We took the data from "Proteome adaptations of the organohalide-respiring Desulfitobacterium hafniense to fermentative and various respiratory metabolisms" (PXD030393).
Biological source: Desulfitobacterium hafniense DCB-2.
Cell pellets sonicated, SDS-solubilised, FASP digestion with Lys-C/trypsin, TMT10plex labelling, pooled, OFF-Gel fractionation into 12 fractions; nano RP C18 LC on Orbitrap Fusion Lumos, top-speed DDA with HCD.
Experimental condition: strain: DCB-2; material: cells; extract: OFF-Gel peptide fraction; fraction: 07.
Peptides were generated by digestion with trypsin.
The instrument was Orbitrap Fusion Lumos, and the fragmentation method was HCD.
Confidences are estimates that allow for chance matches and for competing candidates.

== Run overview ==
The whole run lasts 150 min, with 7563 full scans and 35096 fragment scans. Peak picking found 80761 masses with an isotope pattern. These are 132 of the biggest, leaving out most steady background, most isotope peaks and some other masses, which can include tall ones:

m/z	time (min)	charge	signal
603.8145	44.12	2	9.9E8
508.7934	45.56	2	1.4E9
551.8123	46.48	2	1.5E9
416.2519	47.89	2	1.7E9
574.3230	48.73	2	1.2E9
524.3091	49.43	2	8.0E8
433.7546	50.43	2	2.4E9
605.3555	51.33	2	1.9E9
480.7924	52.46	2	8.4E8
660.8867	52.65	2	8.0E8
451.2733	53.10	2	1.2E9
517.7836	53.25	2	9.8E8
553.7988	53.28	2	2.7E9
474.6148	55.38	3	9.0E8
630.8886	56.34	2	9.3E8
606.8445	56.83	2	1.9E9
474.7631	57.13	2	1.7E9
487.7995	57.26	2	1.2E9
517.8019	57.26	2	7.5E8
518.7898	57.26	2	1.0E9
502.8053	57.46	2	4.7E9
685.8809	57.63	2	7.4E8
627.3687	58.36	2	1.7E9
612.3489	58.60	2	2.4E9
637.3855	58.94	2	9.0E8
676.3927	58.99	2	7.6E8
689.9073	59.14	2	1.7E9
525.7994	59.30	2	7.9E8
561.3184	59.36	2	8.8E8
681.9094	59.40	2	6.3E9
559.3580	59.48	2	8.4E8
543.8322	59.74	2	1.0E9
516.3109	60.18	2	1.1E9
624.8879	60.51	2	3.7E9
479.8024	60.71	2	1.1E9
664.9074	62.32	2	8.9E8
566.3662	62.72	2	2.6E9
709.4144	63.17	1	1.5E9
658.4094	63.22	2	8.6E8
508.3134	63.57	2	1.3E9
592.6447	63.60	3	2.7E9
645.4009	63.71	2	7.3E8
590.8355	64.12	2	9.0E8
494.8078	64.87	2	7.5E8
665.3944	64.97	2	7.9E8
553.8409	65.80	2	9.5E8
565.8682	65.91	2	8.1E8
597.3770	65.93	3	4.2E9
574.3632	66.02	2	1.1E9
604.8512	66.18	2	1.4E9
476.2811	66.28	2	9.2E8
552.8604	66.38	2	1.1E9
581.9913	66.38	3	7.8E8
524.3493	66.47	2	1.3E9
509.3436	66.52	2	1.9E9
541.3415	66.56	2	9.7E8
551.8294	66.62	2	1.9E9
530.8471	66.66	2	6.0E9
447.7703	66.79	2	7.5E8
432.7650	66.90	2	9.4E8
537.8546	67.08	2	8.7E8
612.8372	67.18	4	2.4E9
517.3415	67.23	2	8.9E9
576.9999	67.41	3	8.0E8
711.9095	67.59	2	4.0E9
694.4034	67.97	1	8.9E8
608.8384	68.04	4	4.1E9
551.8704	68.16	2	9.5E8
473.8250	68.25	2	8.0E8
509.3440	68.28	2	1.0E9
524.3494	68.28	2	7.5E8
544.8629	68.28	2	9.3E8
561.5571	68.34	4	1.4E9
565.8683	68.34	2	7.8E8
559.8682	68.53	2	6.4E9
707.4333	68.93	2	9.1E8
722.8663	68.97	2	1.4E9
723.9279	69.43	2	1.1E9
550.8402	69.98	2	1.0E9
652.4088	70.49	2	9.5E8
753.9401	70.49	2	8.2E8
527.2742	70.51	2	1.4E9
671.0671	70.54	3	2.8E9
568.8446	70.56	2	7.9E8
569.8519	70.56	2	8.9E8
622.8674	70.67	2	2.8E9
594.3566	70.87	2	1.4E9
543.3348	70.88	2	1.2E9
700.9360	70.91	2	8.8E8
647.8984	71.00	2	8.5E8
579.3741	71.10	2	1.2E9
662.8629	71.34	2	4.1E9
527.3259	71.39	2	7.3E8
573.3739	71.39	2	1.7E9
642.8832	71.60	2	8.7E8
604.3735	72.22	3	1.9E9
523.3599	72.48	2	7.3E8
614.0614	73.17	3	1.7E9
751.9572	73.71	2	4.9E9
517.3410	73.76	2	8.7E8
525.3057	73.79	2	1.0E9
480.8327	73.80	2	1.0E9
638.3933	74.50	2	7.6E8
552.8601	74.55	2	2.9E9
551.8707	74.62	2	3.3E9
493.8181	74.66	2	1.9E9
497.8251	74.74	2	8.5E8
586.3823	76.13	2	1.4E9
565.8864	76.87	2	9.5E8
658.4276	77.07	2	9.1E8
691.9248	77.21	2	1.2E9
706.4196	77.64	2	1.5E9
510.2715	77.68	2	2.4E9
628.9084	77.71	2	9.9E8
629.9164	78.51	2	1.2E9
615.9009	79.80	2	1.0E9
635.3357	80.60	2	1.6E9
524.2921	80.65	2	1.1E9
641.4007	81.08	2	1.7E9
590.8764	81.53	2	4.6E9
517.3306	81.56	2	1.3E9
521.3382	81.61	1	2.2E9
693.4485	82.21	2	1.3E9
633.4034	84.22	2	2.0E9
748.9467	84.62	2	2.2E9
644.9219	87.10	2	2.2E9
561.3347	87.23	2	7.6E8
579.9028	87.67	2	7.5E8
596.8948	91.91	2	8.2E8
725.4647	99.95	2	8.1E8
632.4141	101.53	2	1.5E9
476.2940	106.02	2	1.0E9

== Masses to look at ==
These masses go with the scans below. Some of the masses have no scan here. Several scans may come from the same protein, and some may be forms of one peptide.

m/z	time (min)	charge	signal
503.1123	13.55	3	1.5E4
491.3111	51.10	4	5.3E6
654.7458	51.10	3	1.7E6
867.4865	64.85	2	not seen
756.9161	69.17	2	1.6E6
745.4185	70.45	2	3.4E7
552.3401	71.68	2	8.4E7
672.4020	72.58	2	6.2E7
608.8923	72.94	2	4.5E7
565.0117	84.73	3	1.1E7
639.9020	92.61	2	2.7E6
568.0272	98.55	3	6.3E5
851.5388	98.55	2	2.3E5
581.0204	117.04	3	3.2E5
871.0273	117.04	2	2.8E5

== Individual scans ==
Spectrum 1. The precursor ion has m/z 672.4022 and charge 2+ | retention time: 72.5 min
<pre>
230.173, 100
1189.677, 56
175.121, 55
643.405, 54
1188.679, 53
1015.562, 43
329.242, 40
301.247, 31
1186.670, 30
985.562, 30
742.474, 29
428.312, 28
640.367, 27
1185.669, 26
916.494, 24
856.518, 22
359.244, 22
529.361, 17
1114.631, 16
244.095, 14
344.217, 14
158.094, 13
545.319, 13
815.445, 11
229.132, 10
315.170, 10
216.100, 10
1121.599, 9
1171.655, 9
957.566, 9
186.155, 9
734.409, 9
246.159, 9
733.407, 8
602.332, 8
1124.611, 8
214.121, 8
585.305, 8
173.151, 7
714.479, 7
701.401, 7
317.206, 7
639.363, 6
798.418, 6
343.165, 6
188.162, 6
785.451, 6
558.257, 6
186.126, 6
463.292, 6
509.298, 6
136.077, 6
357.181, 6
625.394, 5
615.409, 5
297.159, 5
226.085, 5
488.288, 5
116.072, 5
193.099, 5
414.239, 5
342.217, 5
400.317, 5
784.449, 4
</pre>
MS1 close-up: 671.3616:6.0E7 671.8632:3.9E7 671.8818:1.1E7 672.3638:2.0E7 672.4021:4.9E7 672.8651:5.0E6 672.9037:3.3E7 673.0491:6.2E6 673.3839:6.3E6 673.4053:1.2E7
Leading candidate: [+229.1629]-VVTNVNEIAR
Reliability: 0.99
From: Methyl-accepting chemotaxis sensory transducer (Dhaf_1610, B8FPD3)
Fragment matches:
<pre>
230.173, 100 (tag ion)
1189.677, 56 (?)
175.121, 55 (y1)
643.405, 54 (b4)
1188.679, 53 (?)
1015.562, 43 (y9)
329.242, 40 (b1)
301.247, 31 (a1)
1186.670, 30 (?)
985.562, 30 (b7)
742.474, 29 (b5)
428.312, 28 (b2)
640.367, 27 (?)
1185.669, 26 (?)
916.494, 24 (y8)
856.518, 22 (b6)
359.244, 22 (y3)
529.361, 17 (b3)
1114.631, 16 (?)
244.095, 14 (internal-NE)
344.217, 14 (?)
158.094, 13 (y1-NH3)
545.319, 13 (?)
815.445, 11 (y7)
229.132, 10 (y2-NH3)
315.170, 10 (internal-VTN)
216.100, 10 (internal-TN)
1121.599, 9 (?)
1171.655, 9 (?)
957.566, 9 (a7)
186.155, 9 (?)
734.409, 9 (?)
246.159, 9 (y2)
733.407, 8 (?)
602.332, 8 (y5)
1124.611, 8 (?)
214.121, 8 (internal-NV)
585.305, 8 (y5-NH3)
173.151, 7 (?)
714.479, 7 (a5)
701.401, 7 (y6)
317.206, 7 (?)
639.363, 6 (?)
798.418, 6 (y7-NH3)
343.165, 6 (internal-VNE)
188.162, 6 (?)
785.451, 6 (?)
558.257, 6 (?)
186.126, 6 (internal-NV-CO)
463.292, 6 (?)
509.298, 6 (?)
136.077, 6 (?)
357.181, 6 (internal-NEI)
625.394, 5 (b4-H2O)
615.409, 5 (a4)
297.159, 5 (internal-VTN-H2O)
226.085, 5 (internal-NE-H2O)
488.288, 5 (y4)
116.072, 5 (?)
193.099, 5 (?)
414.239, 5 (internal-VTNV)
342.217, 5 (y3-NH3)
400.317, 5 (a2)
784.449, 4 (?)
</pre>

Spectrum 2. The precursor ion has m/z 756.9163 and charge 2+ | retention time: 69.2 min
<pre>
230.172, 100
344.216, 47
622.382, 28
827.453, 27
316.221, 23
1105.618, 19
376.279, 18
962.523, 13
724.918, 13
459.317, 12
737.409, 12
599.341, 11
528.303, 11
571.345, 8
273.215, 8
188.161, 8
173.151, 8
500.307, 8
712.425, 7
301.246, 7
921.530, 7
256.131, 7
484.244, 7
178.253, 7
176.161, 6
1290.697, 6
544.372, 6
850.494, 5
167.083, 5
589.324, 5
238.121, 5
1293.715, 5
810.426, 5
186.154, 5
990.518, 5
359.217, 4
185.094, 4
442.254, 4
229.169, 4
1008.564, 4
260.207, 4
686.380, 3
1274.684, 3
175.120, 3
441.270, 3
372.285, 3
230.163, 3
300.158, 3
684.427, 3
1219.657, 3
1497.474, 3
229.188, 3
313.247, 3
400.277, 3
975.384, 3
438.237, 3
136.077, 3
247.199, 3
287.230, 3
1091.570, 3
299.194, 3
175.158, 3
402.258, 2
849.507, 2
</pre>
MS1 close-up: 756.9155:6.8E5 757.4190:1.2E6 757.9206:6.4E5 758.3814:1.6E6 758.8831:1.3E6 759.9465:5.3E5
Leading candidate: [+229.1629]-NPSALDYM[+15.9949]K[+229.1629]
Reliability: 0.99
From: CRISPR-associated exonuclease Cas4 (Dhaf_2187, B8FSL0)
Fragment matches:
<pre>
230.172, 100 (tag ion)
344.216, 47 (b1)
622.382, 28 (y3-CH4SO)
827.453, 27 (b6)
316.221, 23 (a1)
1105.618, 19 (y8-CH4SO)
376.279, 18 (y1)
962.523, 13 (a7)
724.918, 13 (parent-CH4SO++)
459.317, 12 (y2-CH4SO)
737.409, 12 (y4-CH4SO)
599.341, 11 (b4)
528.303, 11 (b3)
571.345, 8 (a4)
273.215, 8 (?)
188.161, 8 (?)
173.151, 8 (?)
500.307, 8 (a3)
712.425, 7 (b5)
301.246, 7 (?)
921.530, 7 (y6-CH4SO)
256.131, 7 (internal-PSA)
484.244, 7 (internal-PSALD)
178.253, 7 (?)
176.161, 6 (?)
1290.697, 6 (?)
544.372, 6 (?)
850.494, 5 (y5-CH4SO)
167.083, 5 (?)
589.324, 5 (?)
238.121, 5 (internal-PSA-H2O)
1293.715, 5 (?)
810.426, 5 (b6-NH3)
186.154, 5 (?)
990.518, 5 (b7)
359.217, 4 (?)
185.094, 4 (?)
442.254, 4 (?)
229.169, 4 (?)
1008.564, 4 (y7-CH4SO)
260.207, 4 (?)
686.380, 3 (y3)
1274.684, 3 (?)
175.120, 3 (?)
441.270, 3 (b2)
372.285, 3 (?)
230.163, 3 (?)
300.158, 3 (internal-ALD)
684.427, 3 (a5)
1219.657, 3 (?)
1497.474, 3 (?)
229.188, 3 (?)
313.247, 3 (?)
400.277, 3 (?)
975.384, 3 (?)
438.237, 3 (?)
136.077, 3 (immonium Y)
247.199, 3 (?)
287.230, 3 (?)
1091.570, 3 (?)
299.194, 3 (?)
175.158, 3 (?)
402.258, 2 (?)
849.507, 2 (?)
</pre>

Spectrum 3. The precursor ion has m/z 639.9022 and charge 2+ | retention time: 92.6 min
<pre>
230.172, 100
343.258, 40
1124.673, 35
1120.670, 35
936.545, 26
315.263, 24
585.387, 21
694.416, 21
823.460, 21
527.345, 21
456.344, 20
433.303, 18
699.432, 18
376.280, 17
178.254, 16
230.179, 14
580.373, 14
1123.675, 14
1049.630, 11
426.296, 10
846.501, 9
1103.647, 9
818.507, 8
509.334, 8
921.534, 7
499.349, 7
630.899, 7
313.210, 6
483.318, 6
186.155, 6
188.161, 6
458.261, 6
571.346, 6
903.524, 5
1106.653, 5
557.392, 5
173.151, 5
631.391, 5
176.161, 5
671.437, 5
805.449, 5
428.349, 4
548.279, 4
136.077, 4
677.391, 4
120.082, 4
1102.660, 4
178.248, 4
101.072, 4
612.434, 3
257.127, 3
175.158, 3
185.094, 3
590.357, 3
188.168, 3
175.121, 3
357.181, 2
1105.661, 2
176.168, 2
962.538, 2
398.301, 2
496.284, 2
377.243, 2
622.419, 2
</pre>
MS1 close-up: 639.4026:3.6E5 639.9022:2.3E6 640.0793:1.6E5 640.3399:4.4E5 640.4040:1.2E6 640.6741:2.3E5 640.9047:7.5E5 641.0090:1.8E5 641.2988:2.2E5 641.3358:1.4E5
Leading candidate: [+229.1629]-LLENFGK[+229.1629]
Reliability: 0.99
From: Imidazole glycerol phosphate synthase subunit HisH (hisH, B8FP22)
Fragment matches:
<pre>
230.172, 100 (tag ion)
343.258, 40 (b1)
1124.673, 35 (?)
1120.670, 35 (?)
936.545, 26 (y6)
315.263, 24 (a1)
585.387, 21 (b3)
694.416, 21 (y4)
823.460, 21 (y5)
527.345, 21 (?)
456.344, 20 (b2)
433.303, 18 (y2)
699.432, 18 (b4)
376.280, 17 (y1)
178.254, 16 (?)
230.179, 14 (?)
580.373, 14 (y3)
1123.675, 14 (?)
1049.630, 11 (?)
426.296, 10 (?)
846.501, 9 (b5)
1103.647, 9 (?)
818.507, 8 (a5)
509.334, 8 (?)
921.534, 7 (?)
499.349, 7 (?)
630.899, 7 (parent-H2O++)
313.210, 6 (?)
483.318, 6 (?)
186.155, 6 (?)
188.161, 6 (?)
458.261, 6 (?)
571.346, 6 (?)
903.524, 5 (b6)
1106.653, 5 (?)
557.392, 5 (a3)
173.151, 5 (?)
631.391, 5 (parent-NH3++)
176.161, 5 (?)
671.437, 5 (a4)
805.449, 5 (y5-H2O)
428.349, 4 (a2)
548.279, 4 (?)
136.077, 4 (?)
677.391, 4 (y4-NH3)
120.082, 4 (immonium F)
1102.660, 4 (?)
178.248, 4 (?)
101.072, 4 (?)
612.434, 3 (?)
257.127, 3 (?)
175.158, 3 (?)
185.094, 3 (?)
590.357, 3 (?)
188.168, 3 (?)
175.121, 3 (?)
357.181, 2 (internal-LEN)
1105.661, 2 (?)
176.168, 2 (?)
962.538, 2 (?)
398.301, 2 (?)
496.284, 2 (?)
377.243, 2 (?)
622.419, 2 (?)
</pre>

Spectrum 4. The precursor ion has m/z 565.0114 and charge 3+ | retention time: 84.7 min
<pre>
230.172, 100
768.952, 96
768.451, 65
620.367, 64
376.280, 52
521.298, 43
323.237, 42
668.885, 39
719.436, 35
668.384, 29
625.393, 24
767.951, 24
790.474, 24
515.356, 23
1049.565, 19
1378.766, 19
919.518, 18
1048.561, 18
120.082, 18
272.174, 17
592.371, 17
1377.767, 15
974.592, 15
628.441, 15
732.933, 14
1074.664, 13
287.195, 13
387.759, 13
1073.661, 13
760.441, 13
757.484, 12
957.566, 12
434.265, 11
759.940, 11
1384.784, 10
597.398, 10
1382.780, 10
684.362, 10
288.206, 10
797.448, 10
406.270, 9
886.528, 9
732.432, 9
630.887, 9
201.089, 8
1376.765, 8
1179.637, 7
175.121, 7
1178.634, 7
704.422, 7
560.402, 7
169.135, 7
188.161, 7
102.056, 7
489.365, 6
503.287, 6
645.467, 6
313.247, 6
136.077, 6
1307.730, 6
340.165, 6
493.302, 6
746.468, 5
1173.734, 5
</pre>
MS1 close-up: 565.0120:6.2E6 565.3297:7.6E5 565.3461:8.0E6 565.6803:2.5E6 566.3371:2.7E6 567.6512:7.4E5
Leading candidate: [+229.1629]-GFSVVAEEIRK[+229.1629]
Reliability: 0.99
From: Methyl-accepting chemotaxis sensory transducer (Dhaf_4543, B8FWP6)
Fragment matches:
<pre>
230.172, 100 (tag ion)
768.952, 96 (?)
768.451, 65 (?)
620.367, 64 (b4)
376.280, 52 (y1)
521.298, 43 (b3)
323.237, 42 (y3++)
668.885, 39 (?)
719.436, 35 (b5)
668.384, 29 (?)
625.393, 24 (?)
767.951, 24 (?)
790.474, 24 (b6)
515.356, 23 (y2-NH3)
1049.565, 19 (b8 isotope)
1378.766, 19 (?)
919.518, 18 (b7)
1048.561, 18 (b8)
120.082, 18 (immonium F)
272.174, 17 (?)
592.371, 17 (a4)
1377.767, 15 (?)
974.592, 15 (y6)
628.441, 15 (y3-NH3)
732.933, 14 (?)
1074.664, 13 (y7 isotope)
287.195, 13 (b1)
387.759, 13 (y4++)
1073.661, 13 (y7)
760.441, 13 (?)
757.484, 12 (y4-NH3)
957.566, 12 (y6-NH3)
434.265, 11 (b2)
759.940, 11 (?)
1384.784, 10 (?)
597.398, 10 (?)
1382.780, 10 (?)
684.362, 10 (?)
288.206, 10 (?)
797.448, 10 (?)
406.270, 9 (a2)
886.528, 9 (y5-NH3)
732.432, 9 (?)
630.887, 9 (?)
201.089, 8 (internal-AE)
1376.765, 8 (?)
1179.637, 7 (?)
175.121, 7 (?)
1178.634, 7 (?)
704.422, 7 (?)
560.402, 7 (?)
169.135, 7 (?)
188.161, 7 (?)
102.056, 7 (immonium E)
489.365, 6 (?)
503.287, 6 (b3-H2O)
645.467, 6 (y3)
313.247, 6 (?)
136.077, 6 (?)
1307.730, 6 (?)
340.165, 6 (?)
493.302, 6 (a3)
746.468, 5 (?)
1173.734, 5 (?)
</pre>

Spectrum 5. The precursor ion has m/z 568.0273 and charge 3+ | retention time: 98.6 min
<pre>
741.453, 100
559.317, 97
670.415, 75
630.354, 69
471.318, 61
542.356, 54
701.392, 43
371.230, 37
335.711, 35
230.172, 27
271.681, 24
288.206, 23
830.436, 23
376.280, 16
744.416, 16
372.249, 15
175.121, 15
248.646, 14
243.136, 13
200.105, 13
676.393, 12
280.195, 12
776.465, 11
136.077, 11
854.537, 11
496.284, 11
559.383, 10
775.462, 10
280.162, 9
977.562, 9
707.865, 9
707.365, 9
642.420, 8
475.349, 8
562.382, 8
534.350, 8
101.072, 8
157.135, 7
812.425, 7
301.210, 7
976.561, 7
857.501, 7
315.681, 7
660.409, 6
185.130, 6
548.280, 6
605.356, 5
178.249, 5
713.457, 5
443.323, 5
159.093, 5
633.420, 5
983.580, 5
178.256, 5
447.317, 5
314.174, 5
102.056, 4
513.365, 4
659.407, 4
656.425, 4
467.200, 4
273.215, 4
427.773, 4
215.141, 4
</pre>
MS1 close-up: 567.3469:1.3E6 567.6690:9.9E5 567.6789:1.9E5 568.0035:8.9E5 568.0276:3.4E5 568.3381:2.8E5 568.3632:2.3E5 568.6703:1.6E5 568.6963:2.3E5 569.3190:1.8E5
Leading candidate: [+229.1629]-SGAVAEIVIVSAK[+229.1629]
Reliability: 0.90
From: 2-C-methyl-D-erythritol 4-phosphate cytidylyltransferase (ispD, B8G1T8)
Fragment matches:
<pre>
741.453, 100 (?)
559.317, 97 (?)
670.415, 75 (?)
630.354, 69 (?)
471.318, 61 (y7-NH3++)
542.356, 54 (?)
701.392, 43 (?)
371.230, 37 (?)
335.711, 35 (?)
230.172, 27 (tag ion)
271.681, 24 (?)
288.206, 23 (?)
830.436, 23 (?)
376.280, 16 (y1)
744.416, 16 (b6)
372.249, 15 (?)
175.121, 15 (?)
248.646, 14 (?)
243.136, 13 (?)
200.105, 13 (?)
676.393, 12 (?)
280.195, 12 (?)
776.465, 11 (?)
136.077, 11 (?)
854.537, 11 (?)
496.284, 11 (?)
559.383, 10 (?)
775.462, 10 (?)
280.162, 9 (?)
977.562, 9 (?)
707.865, 9 (?)
707.365, 9 (?)
642.420, 8 (?)
475.349, 8 (?)
562.382, 8 (?)
534.350, 8 (y3)
101.072, 8 (?)
157.135, 7 (?)
812.425, 7 (?)
301.210, 7 (?)
976.561, 7 (?)
857.501, 7 (b7)
315.681, 7 (?)
660.409, 6 (?)
185.130, 6 (?)
548.280, 6 (?)
605.356, 5 (?)
178.249, 5 (?)
713.457, 5 (?)
443.323, 5 (?)
159.093, 5 (?)
633.420, 5 (y4)
983.580, 5 (?)
178.256, 5 (?)
447.317, 5 (y2)
314.174, 5 (?)
102.056, 4 (immonium E)
513.365, 4 (?)
659.407, 4 (?)
656.425, 4 (?)
467.200, 4 (?)
273.215, 4 (?)
427.773, 4 (?)
215.141, 4 (?)
</pre>

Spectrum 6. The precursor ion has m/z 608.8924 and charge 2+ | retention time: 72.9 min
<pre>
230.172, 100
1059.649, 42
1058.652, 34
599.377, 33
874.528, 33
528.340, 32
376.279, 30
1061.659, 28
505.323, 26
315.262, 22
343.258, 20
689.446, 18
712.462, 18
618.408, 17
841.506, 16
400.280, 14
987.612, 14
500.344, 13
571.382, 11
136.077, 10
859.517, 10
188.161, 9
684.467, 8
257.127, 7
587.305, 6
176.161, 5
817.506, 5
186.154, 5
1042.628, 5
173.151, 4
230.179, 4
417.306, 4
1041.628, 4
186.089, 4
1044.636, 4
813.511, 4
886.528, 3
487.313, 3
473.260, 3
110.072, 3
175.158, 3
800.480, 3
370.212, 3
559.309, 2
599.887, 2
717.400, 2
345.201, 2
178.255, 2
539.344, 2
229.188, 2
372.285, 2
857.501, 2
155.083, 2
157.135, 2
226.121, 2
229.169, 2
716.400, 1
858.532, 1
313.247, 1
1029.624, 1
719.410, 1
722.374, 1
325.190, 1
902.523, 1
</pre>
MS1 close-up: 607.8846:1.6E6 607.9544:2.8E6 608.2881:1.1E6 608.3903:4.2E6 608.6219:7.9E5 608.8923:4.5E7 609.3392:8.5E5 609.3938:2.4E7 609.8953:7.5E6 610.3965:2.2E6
Leading candidate: [+229.1629]-LGQAIEK[+229.1629]
Reliability: 0.99
From: Methyl-accepting chemotaxis sensory transducer (Dhaf_4543, B8FWP6)
Fragment matches:
<pre>
230.172, 100 (tag ion)
1059.649, 42 (?)
1058.652, 34 (?)
599.377, 33 (b4)
874.528, 33 (y6)
528.340, 32 (b3)
376.279, 30 (y1)
1061.659, 28 (?)
505.323, 26 (y2)
315.262, 22 (a1)
343.258, 20 (b1)
689.446, 18 (y4)
712.462, 18 (b5)
618.408, 17 (y3)
841.506, 16 (b6)
400.280, 14 (b2)
987.612, 14 (?)
500.344, 13 (a3)
571.382, 11 (a4)
136.077, 10 (?)
859.517, 10 (?)
188.161, 9 (?)
684.467, 8 (a5)
257.127, 7 (internal-GQA)
587.305, 6 (?)
176.161, 5 (?)
817.506, 5 (y5)
186.154, 5 (?)
1042.628, 5 (?)
173.151, 4 (?)
230.179, 4 (?)
417.306, 4 (?)
1041.628, 4 (?)
186.089, 4 (internal-GQ)
1044.636, 4 (?)
813.511, 4 (a6)
886.528, 3 (?)
487.313, 3 (y2-H2O)
473.260, 3 (?)
110.072, 3 (?)
175.158, 3 (?)
800.480, 3 (y5-NH3)
370.212, 3 (internal-GQAI)
559.309, 2 (?)
599.887, 2 (parent-H2O++)
717.400, 2 (?)
345.201, 2 (?)
178.255, 2 (?)
539.344, 2 (?)
229.188, 2 (?)
372.285, 2 (a2)
857.501, 2 (y6-NH3)
155.083, 2 (?)
157.135, 2 (?)
226.121, 2 (?)
229.169, 2 (?)
716.400, 1 (?)
858.532, 1 (?)
313.247, 1 (?)
1029.624, 1 (?)
719.410, 1 (?)
722.374, 1 (?)
325.190, 1 (?)
902.523, 1 (?)
</pre>

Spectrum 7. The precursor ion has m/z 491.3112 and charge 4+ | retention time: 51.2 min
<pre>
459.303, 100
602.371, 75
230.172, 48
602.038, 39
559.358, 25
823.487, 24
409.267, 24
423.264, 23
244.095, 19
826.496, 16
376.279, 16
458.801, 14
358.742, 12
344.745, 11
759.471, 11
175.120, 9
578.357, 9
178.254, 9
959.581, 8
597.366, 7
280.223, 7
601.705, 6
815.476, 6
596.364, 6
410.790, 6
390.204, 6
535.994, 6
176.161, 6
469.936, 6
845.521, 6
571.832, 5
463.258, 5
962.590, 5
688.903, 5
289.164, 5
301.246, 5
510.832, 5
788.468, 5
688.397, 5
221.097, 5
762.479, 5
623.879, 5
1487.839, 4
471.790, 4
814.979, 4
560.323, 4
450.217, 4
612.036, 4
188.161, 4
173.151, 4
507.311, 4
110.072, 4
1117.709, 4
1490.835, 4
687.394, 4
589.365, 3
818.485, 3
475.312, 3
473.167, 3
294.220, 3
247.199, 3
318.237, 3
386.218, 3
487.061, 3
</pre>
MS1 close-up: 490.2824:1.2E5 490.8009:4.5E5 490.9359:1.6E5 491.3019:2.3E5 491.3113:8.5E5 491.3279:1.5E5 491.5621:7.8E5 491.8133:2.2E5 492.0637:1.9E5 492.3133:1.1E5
Leading candidate: [+229.1629]-K[+229.1629]EEPAESK[+229.1629]K[+229.1629]
Reliability: 0.99
From: Sec-independent protein translocase protein TatA (tatA, B8G0N0)
Fragment matches:
<pre>
459.303, 100 (?)
602.371, 75 (?)
230.172, 48 (tag ion)
602.038, 39 (?)
559.358, 25 (y6++)
823.487, 24 (?)
409.267, 24 (?)
423.264, 23 (b3++)
244.095, 19 (?)
826.496, 16 (?)
376.279, 16 (y1)
458.801, 14 (?)
358.742, 12 (b2++)
344.745, 11 (?)
759.471, 11 (?)
175.120, 9 (?)
578.357, 9 (?)
178.254, 9 (?)
959.581, 8 (?)
597.366, 7 (?)
280.223, 7 (?)
601.705, 6 (?)
815.476, 6 (?)
596.364, 6 (?)
410.790, 6 (y3++)
390.204, 6 (?)
535.994, 6 (?)
176.161, 6 (?)
469.936, 6 (?)
845.521, 6 (b3)
571.832, 5 (b6++)
463.258, 5 (?)
962.590, 5 (?)
688.903, 5 (y8++ isotope)
289.164, 5 (?)
301.246, 5 (?)
510.832, 5 (y5++)
788.468, 5 (?)
688.397, 5 (y8++)
221.097, 5 (?)
762.479, 5 (?)
623.879, 5 (y7++)
1487.839, 4 (?)
471.790, 4 (b4++)
814.979, 4 (?)
560.323, 4 (?)
450.217, 4 (?)
612.036, 4 (?)
188.161, 4 (?)
173.151, 4 (?)
507.311, 4 (b5++)
110.072, 4 (?)
1117.709, 4 (y6)
1490.835, 4 (?)
687.394, 4 (?)
589.365, 3 (?)
818.485, 3 (?)
475.312, 3 (y4++)
473.167, 3 (?)
294.220, 3 (b1++)
247.199, 3 (?)
318.237, 3 (?)
386.218, 3 (?)
487.061, 3 (?)
</pre>

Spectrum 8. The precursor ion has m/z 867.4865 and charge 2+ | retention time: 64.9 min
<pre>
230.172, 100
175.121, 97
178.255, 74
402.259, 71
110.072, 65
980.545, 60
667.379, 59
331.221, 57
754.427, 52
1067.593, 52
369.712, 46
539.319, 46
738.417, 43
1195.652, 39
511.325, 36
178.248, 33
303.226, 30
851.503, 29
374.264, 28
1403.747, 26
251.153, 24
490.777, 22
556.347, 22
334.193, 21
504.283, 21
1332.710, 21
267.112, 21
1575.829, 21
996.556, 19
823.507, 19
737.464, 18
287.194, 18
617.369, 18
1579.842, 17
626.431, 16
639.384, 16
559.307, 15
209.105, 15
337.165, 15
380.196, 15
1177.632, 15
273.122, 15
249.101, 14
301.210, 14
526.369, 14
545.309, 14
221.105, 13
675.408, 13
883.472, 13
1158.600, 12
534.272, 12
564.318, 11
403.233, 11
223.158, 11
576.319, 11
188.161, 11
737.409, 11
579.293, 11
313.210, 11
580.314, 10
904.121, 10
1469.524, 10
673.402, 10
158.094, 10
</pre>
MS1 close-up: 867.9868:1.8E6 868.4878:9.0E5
Leading candidate: no confident match

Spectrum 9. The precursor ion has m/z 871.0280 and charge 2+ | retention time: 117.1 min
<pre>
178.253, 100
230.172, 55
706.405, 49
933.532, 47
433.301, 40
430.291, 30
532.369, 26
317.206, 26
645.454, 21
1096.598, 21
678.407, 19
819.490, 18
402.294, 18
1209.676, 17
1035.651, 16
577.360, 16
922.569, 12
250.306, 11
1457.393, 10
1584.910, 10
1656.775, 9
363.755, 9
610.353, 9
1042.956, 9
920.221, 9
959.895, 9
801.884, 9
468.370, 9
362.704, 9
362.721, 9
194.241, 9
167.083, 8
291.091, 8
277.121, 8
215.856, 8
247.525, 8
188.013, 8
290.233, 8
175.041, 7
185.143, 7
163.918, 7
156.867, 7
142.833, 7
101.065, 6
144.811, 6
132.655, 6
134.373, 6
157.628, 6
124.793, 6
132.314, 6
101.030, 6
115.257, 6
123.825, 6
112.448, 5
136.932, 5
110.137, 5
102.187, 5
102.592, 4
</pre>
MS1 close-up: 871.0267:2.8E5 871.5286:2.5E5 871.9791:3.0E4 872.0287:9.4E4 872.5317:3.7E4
Leading candidate: [+229.1629]-SIFELNYLVGK[+229.1629]
Reliability: 0.99
From: CBS domain containing protein (Dhaf_4941, B8G0J8)
Fragment matches:
<pre>
178.253, 100 (?)
230.172, 55 (tag ion)
706.405, 49 (b4)
933.532, 47 (b6)
433.301, 40 (y2)
430.291, 30 (b2)
532.369, 26 (y3)
317.206, 26 (b1)
645.454, 21 (y4)
1096.598, 21 (b7)
678.407, 19 (a4)
819.490, 18 (b5)
402.294, 18 (a2)
1209.676, 17 (b8)
1035.651, 16 (y7)
577.360, 16 (b3)
922.569, 12 (y6)
250.306, 11 (?)
1457.393, 10 (?)
1584.910, 10 (?)
1656.775, 9 (?)
363.755, 9 (?)
610.353, 9 (?)
1042.956, 9 (?)
920.221, 9 (?)
959.895, 9 (?)
801.884, 9 (?)
468.370, 9 (?)
362.704, 9 (?)
362.721, 9 (?)
194.241, 9 (?)
167.083, 8 (?)
291.091, 8 (?)
277.121, 8 (internal-FE)
215.856, 8 (?)
247.525, 8 (?)
188.013, 8 (?)
290.233, 8 (?)
175.041, 7 (?)
185.143, 7 (?)
163.918, 7 (?)
156.867, 7 (?)
142.833, 7 (?)
101.065, 6 (?)
144.811, 6 (?)
132.655, 6 (?)
134.373, 6 (?)
157.628, 6 (?)
124.793, 6 (?)
132.314, 6 (?)
101.030, 6 (?)
115.257, 6 (?)
123.825, 6 (?)
112.448, 5 (?)
136.932, 5 (?)
110.137, 5 (?)
102.187, 5 (?)
102.592, 4 (?)
</pre>

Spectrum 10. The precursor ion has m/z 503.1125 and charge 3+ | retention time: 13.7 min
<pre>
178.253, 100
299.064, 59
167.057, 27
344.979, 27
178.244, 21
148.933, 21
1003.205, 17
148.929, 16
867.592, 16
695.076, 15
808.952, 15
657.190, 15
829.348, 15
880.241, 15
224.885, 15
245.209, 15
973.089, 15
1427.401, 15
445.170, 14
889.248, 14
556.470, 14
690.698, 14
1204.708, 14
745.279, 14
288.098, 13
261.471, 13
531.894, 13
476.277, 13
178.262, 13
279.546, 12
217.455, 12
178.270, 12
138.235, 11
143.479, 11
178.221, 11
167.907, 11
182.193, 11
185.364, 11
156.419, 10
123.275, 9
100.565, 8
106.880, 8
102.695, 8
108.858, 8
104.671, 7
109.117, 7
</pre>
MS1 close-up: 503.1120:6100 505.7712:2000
Leading candidate: unassigned

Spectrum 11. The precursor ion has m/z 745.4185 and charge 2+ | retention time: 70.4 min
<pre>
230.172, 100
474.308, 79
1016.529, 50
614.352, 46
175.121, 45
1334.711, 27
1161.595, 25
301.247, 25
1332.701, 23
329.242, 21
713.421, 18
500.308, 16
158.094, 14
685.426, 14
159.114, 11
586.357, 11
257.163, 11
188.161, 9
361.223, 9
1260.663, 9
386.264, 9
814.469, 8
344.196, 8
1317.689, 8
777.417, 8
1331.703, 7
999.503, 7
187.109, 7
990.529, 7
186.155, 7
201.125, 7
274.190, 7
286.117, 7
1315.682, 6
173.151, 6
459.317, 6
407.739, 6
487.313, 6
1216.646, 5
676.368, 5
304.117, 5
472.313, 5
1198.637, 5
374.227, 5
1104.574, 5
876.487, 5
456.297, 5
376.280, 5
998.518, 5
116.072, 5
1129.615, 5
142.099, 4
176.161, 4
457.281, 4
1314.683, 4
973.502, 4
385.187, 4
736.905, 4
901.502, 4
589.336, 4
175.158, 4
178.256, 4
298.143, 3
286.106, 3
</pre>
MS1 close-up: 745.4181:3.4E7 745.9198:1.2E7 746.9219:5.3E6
Leading candidate: [+229.1629]-VGNNVTSDISVR
Reliability: 0.99
From: Extracellular solute-binding protein family 5 (Dhaf_0331, B8G0X9)
Fragment matches:
<pre>
230.172, 100 (tag ion)
474.308, 79 (y4)
1016.529, 50 (b8)
614.352, 46 (b4)
175.121, 45 (y1)
1334.711, 27 (?)
1161.595, 25 (y11)
301.247, 25 (a1)
1332.701, 23 (?)
329.242, 21 (b1)
713.421, 18 (b5)
500.308, 16 (b3)
158.094, 14 (y1-NH3)
685.426, 14 (a5)
159.114, 11 (internal-SV-CO)
586.357, 11 (a4)
257.163, 11 (y2-NH3)
188.161, 9 (?)
361.223, 9 (y3)
1260.663, 9 (?)
386.264, 9 (b2)
814.469, 8 (b6)
344.196, 8 (y3-NH3)
1317.689, 8 (?)
777.417, 8 (y7)
1331.703, 7 (?)
999.503, 7 (b8-NH3)
187.109, 7 (internal-SV)
990.529, 7 (y9)
186.155, 7 (?)
201.125, 7 (internal-VT)
274.190, 7 (y2)
286.117, 7 (internal-GNN)
1315.682, 6 (?)
173.151, 6 (?)
459.317, 6 (?)
407.739, 6 (?)
487.313, 6 (?)
1216.646, 5 (b10)
676.368, 5 (y6)
304.117, 5 (internal-TSD)
472.313, 5 (a3)
1198.637, 5 (b10-H2O)
374.227, 5 (?)
1104.574, 5 (y10)
876.487, 5 (y8)
456.297, 5 (y4-H2O)
376.280, 5 (?)
998.518, 5 (b8-H2O)
116.072, 5 (?)
1129.615, 5 (b9)
142.099, 4 (?)
176.161, 4 (?)
457.281, 4 (y4-NH3)
1314.683, 4 (?)
973.502, 4 (y9-NH3)
385.187, 4 (internal-GNNV)
736.905, 4 (parent-NH3++)
901.502, 4 (b7)
589.336, 4 (y5)
175.158, 4 (?)
178.256, 4 (?)
298.143, 3 (?)
286.106, 3 (internal-TSD-H2O)
</pre>

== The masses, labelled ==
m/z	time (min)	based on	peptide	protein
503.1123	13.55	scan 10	unlabelled	-
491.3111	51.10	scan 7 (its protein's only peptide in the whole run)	[+229.1629]-K[+229.1629]EEPAESK[+229.1629]K[+229.1629]	tatA (rests on one peptide)
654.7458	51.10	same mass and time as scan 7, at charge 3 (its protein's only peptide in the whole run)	[+229.1629]-K[+229.1629]EEPAESK[+229.1629]K[+229.1629]	tatA (rests on one peptide)
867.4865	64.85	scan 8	unlabelled	-
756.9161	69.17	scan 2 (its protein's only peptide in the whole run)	[+229.1629]-NPSALDYM[+15.9949]K[+229.1629]	CRISPR-associated exonuclease Cas4 (B8FSL0) (rests on one peptide)
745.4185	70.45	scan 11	[+229.1629]-VGNNVTSDISVR	Extracellular solute-binding protein family 5 (B8G0X9)
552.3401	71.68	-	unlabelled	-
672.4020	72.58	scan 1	[+229.1629]-VVTNVNEIAR	Methyl-accepting chemotaxis sensory transducer (B8FPD3)
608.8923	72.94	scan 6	[+229.1629]-LGQAIEK[+229.1629]	Methyl-accepting chemotaxis sensory transducer (B8FWP6)
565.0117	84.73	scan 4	[+229.1629]-GFSVVAEEIRK[+229.1629]	Methyl-accepting chemotaxis sensory transducer (B8FWP6)
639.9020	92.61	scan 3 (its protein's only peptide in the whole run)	[+229.1629]-LLENFGK[+229.1629]	hisH (rests on one peptide)
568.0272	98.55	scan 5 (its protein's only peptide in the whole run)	[+229.1629]-SGAVAEIVIVSAK[+229.1629]	ispD (rests on one peptide)
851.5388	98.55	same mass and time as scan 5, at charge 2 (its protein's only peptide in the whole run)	[+229.1629]-SGAVAEIVIVSAK[+229.1629]	ispD (rests on one peptide)
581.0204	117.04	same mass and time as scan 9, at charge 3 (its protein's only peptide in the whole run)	[+229.1629]-SIFELNYLVGK[+229.1629]	CBS domain containing protein (B8G0J8) (rests on one peptide)
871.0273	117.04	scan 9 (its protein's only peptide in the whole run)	[+229.1629]-SIFELNYLVGK[+229.1629]	CBS domain containing protein (B8G0J8) (rests on one peptide)

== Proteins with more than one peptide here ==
- Scans 4 and 6: 2 peptides of Methyl-accepting chemotaxis sensory transducer (Dhaf_4543, B8FWP6). These scans cover residues 416-422 and 513-523 of its 663 residues.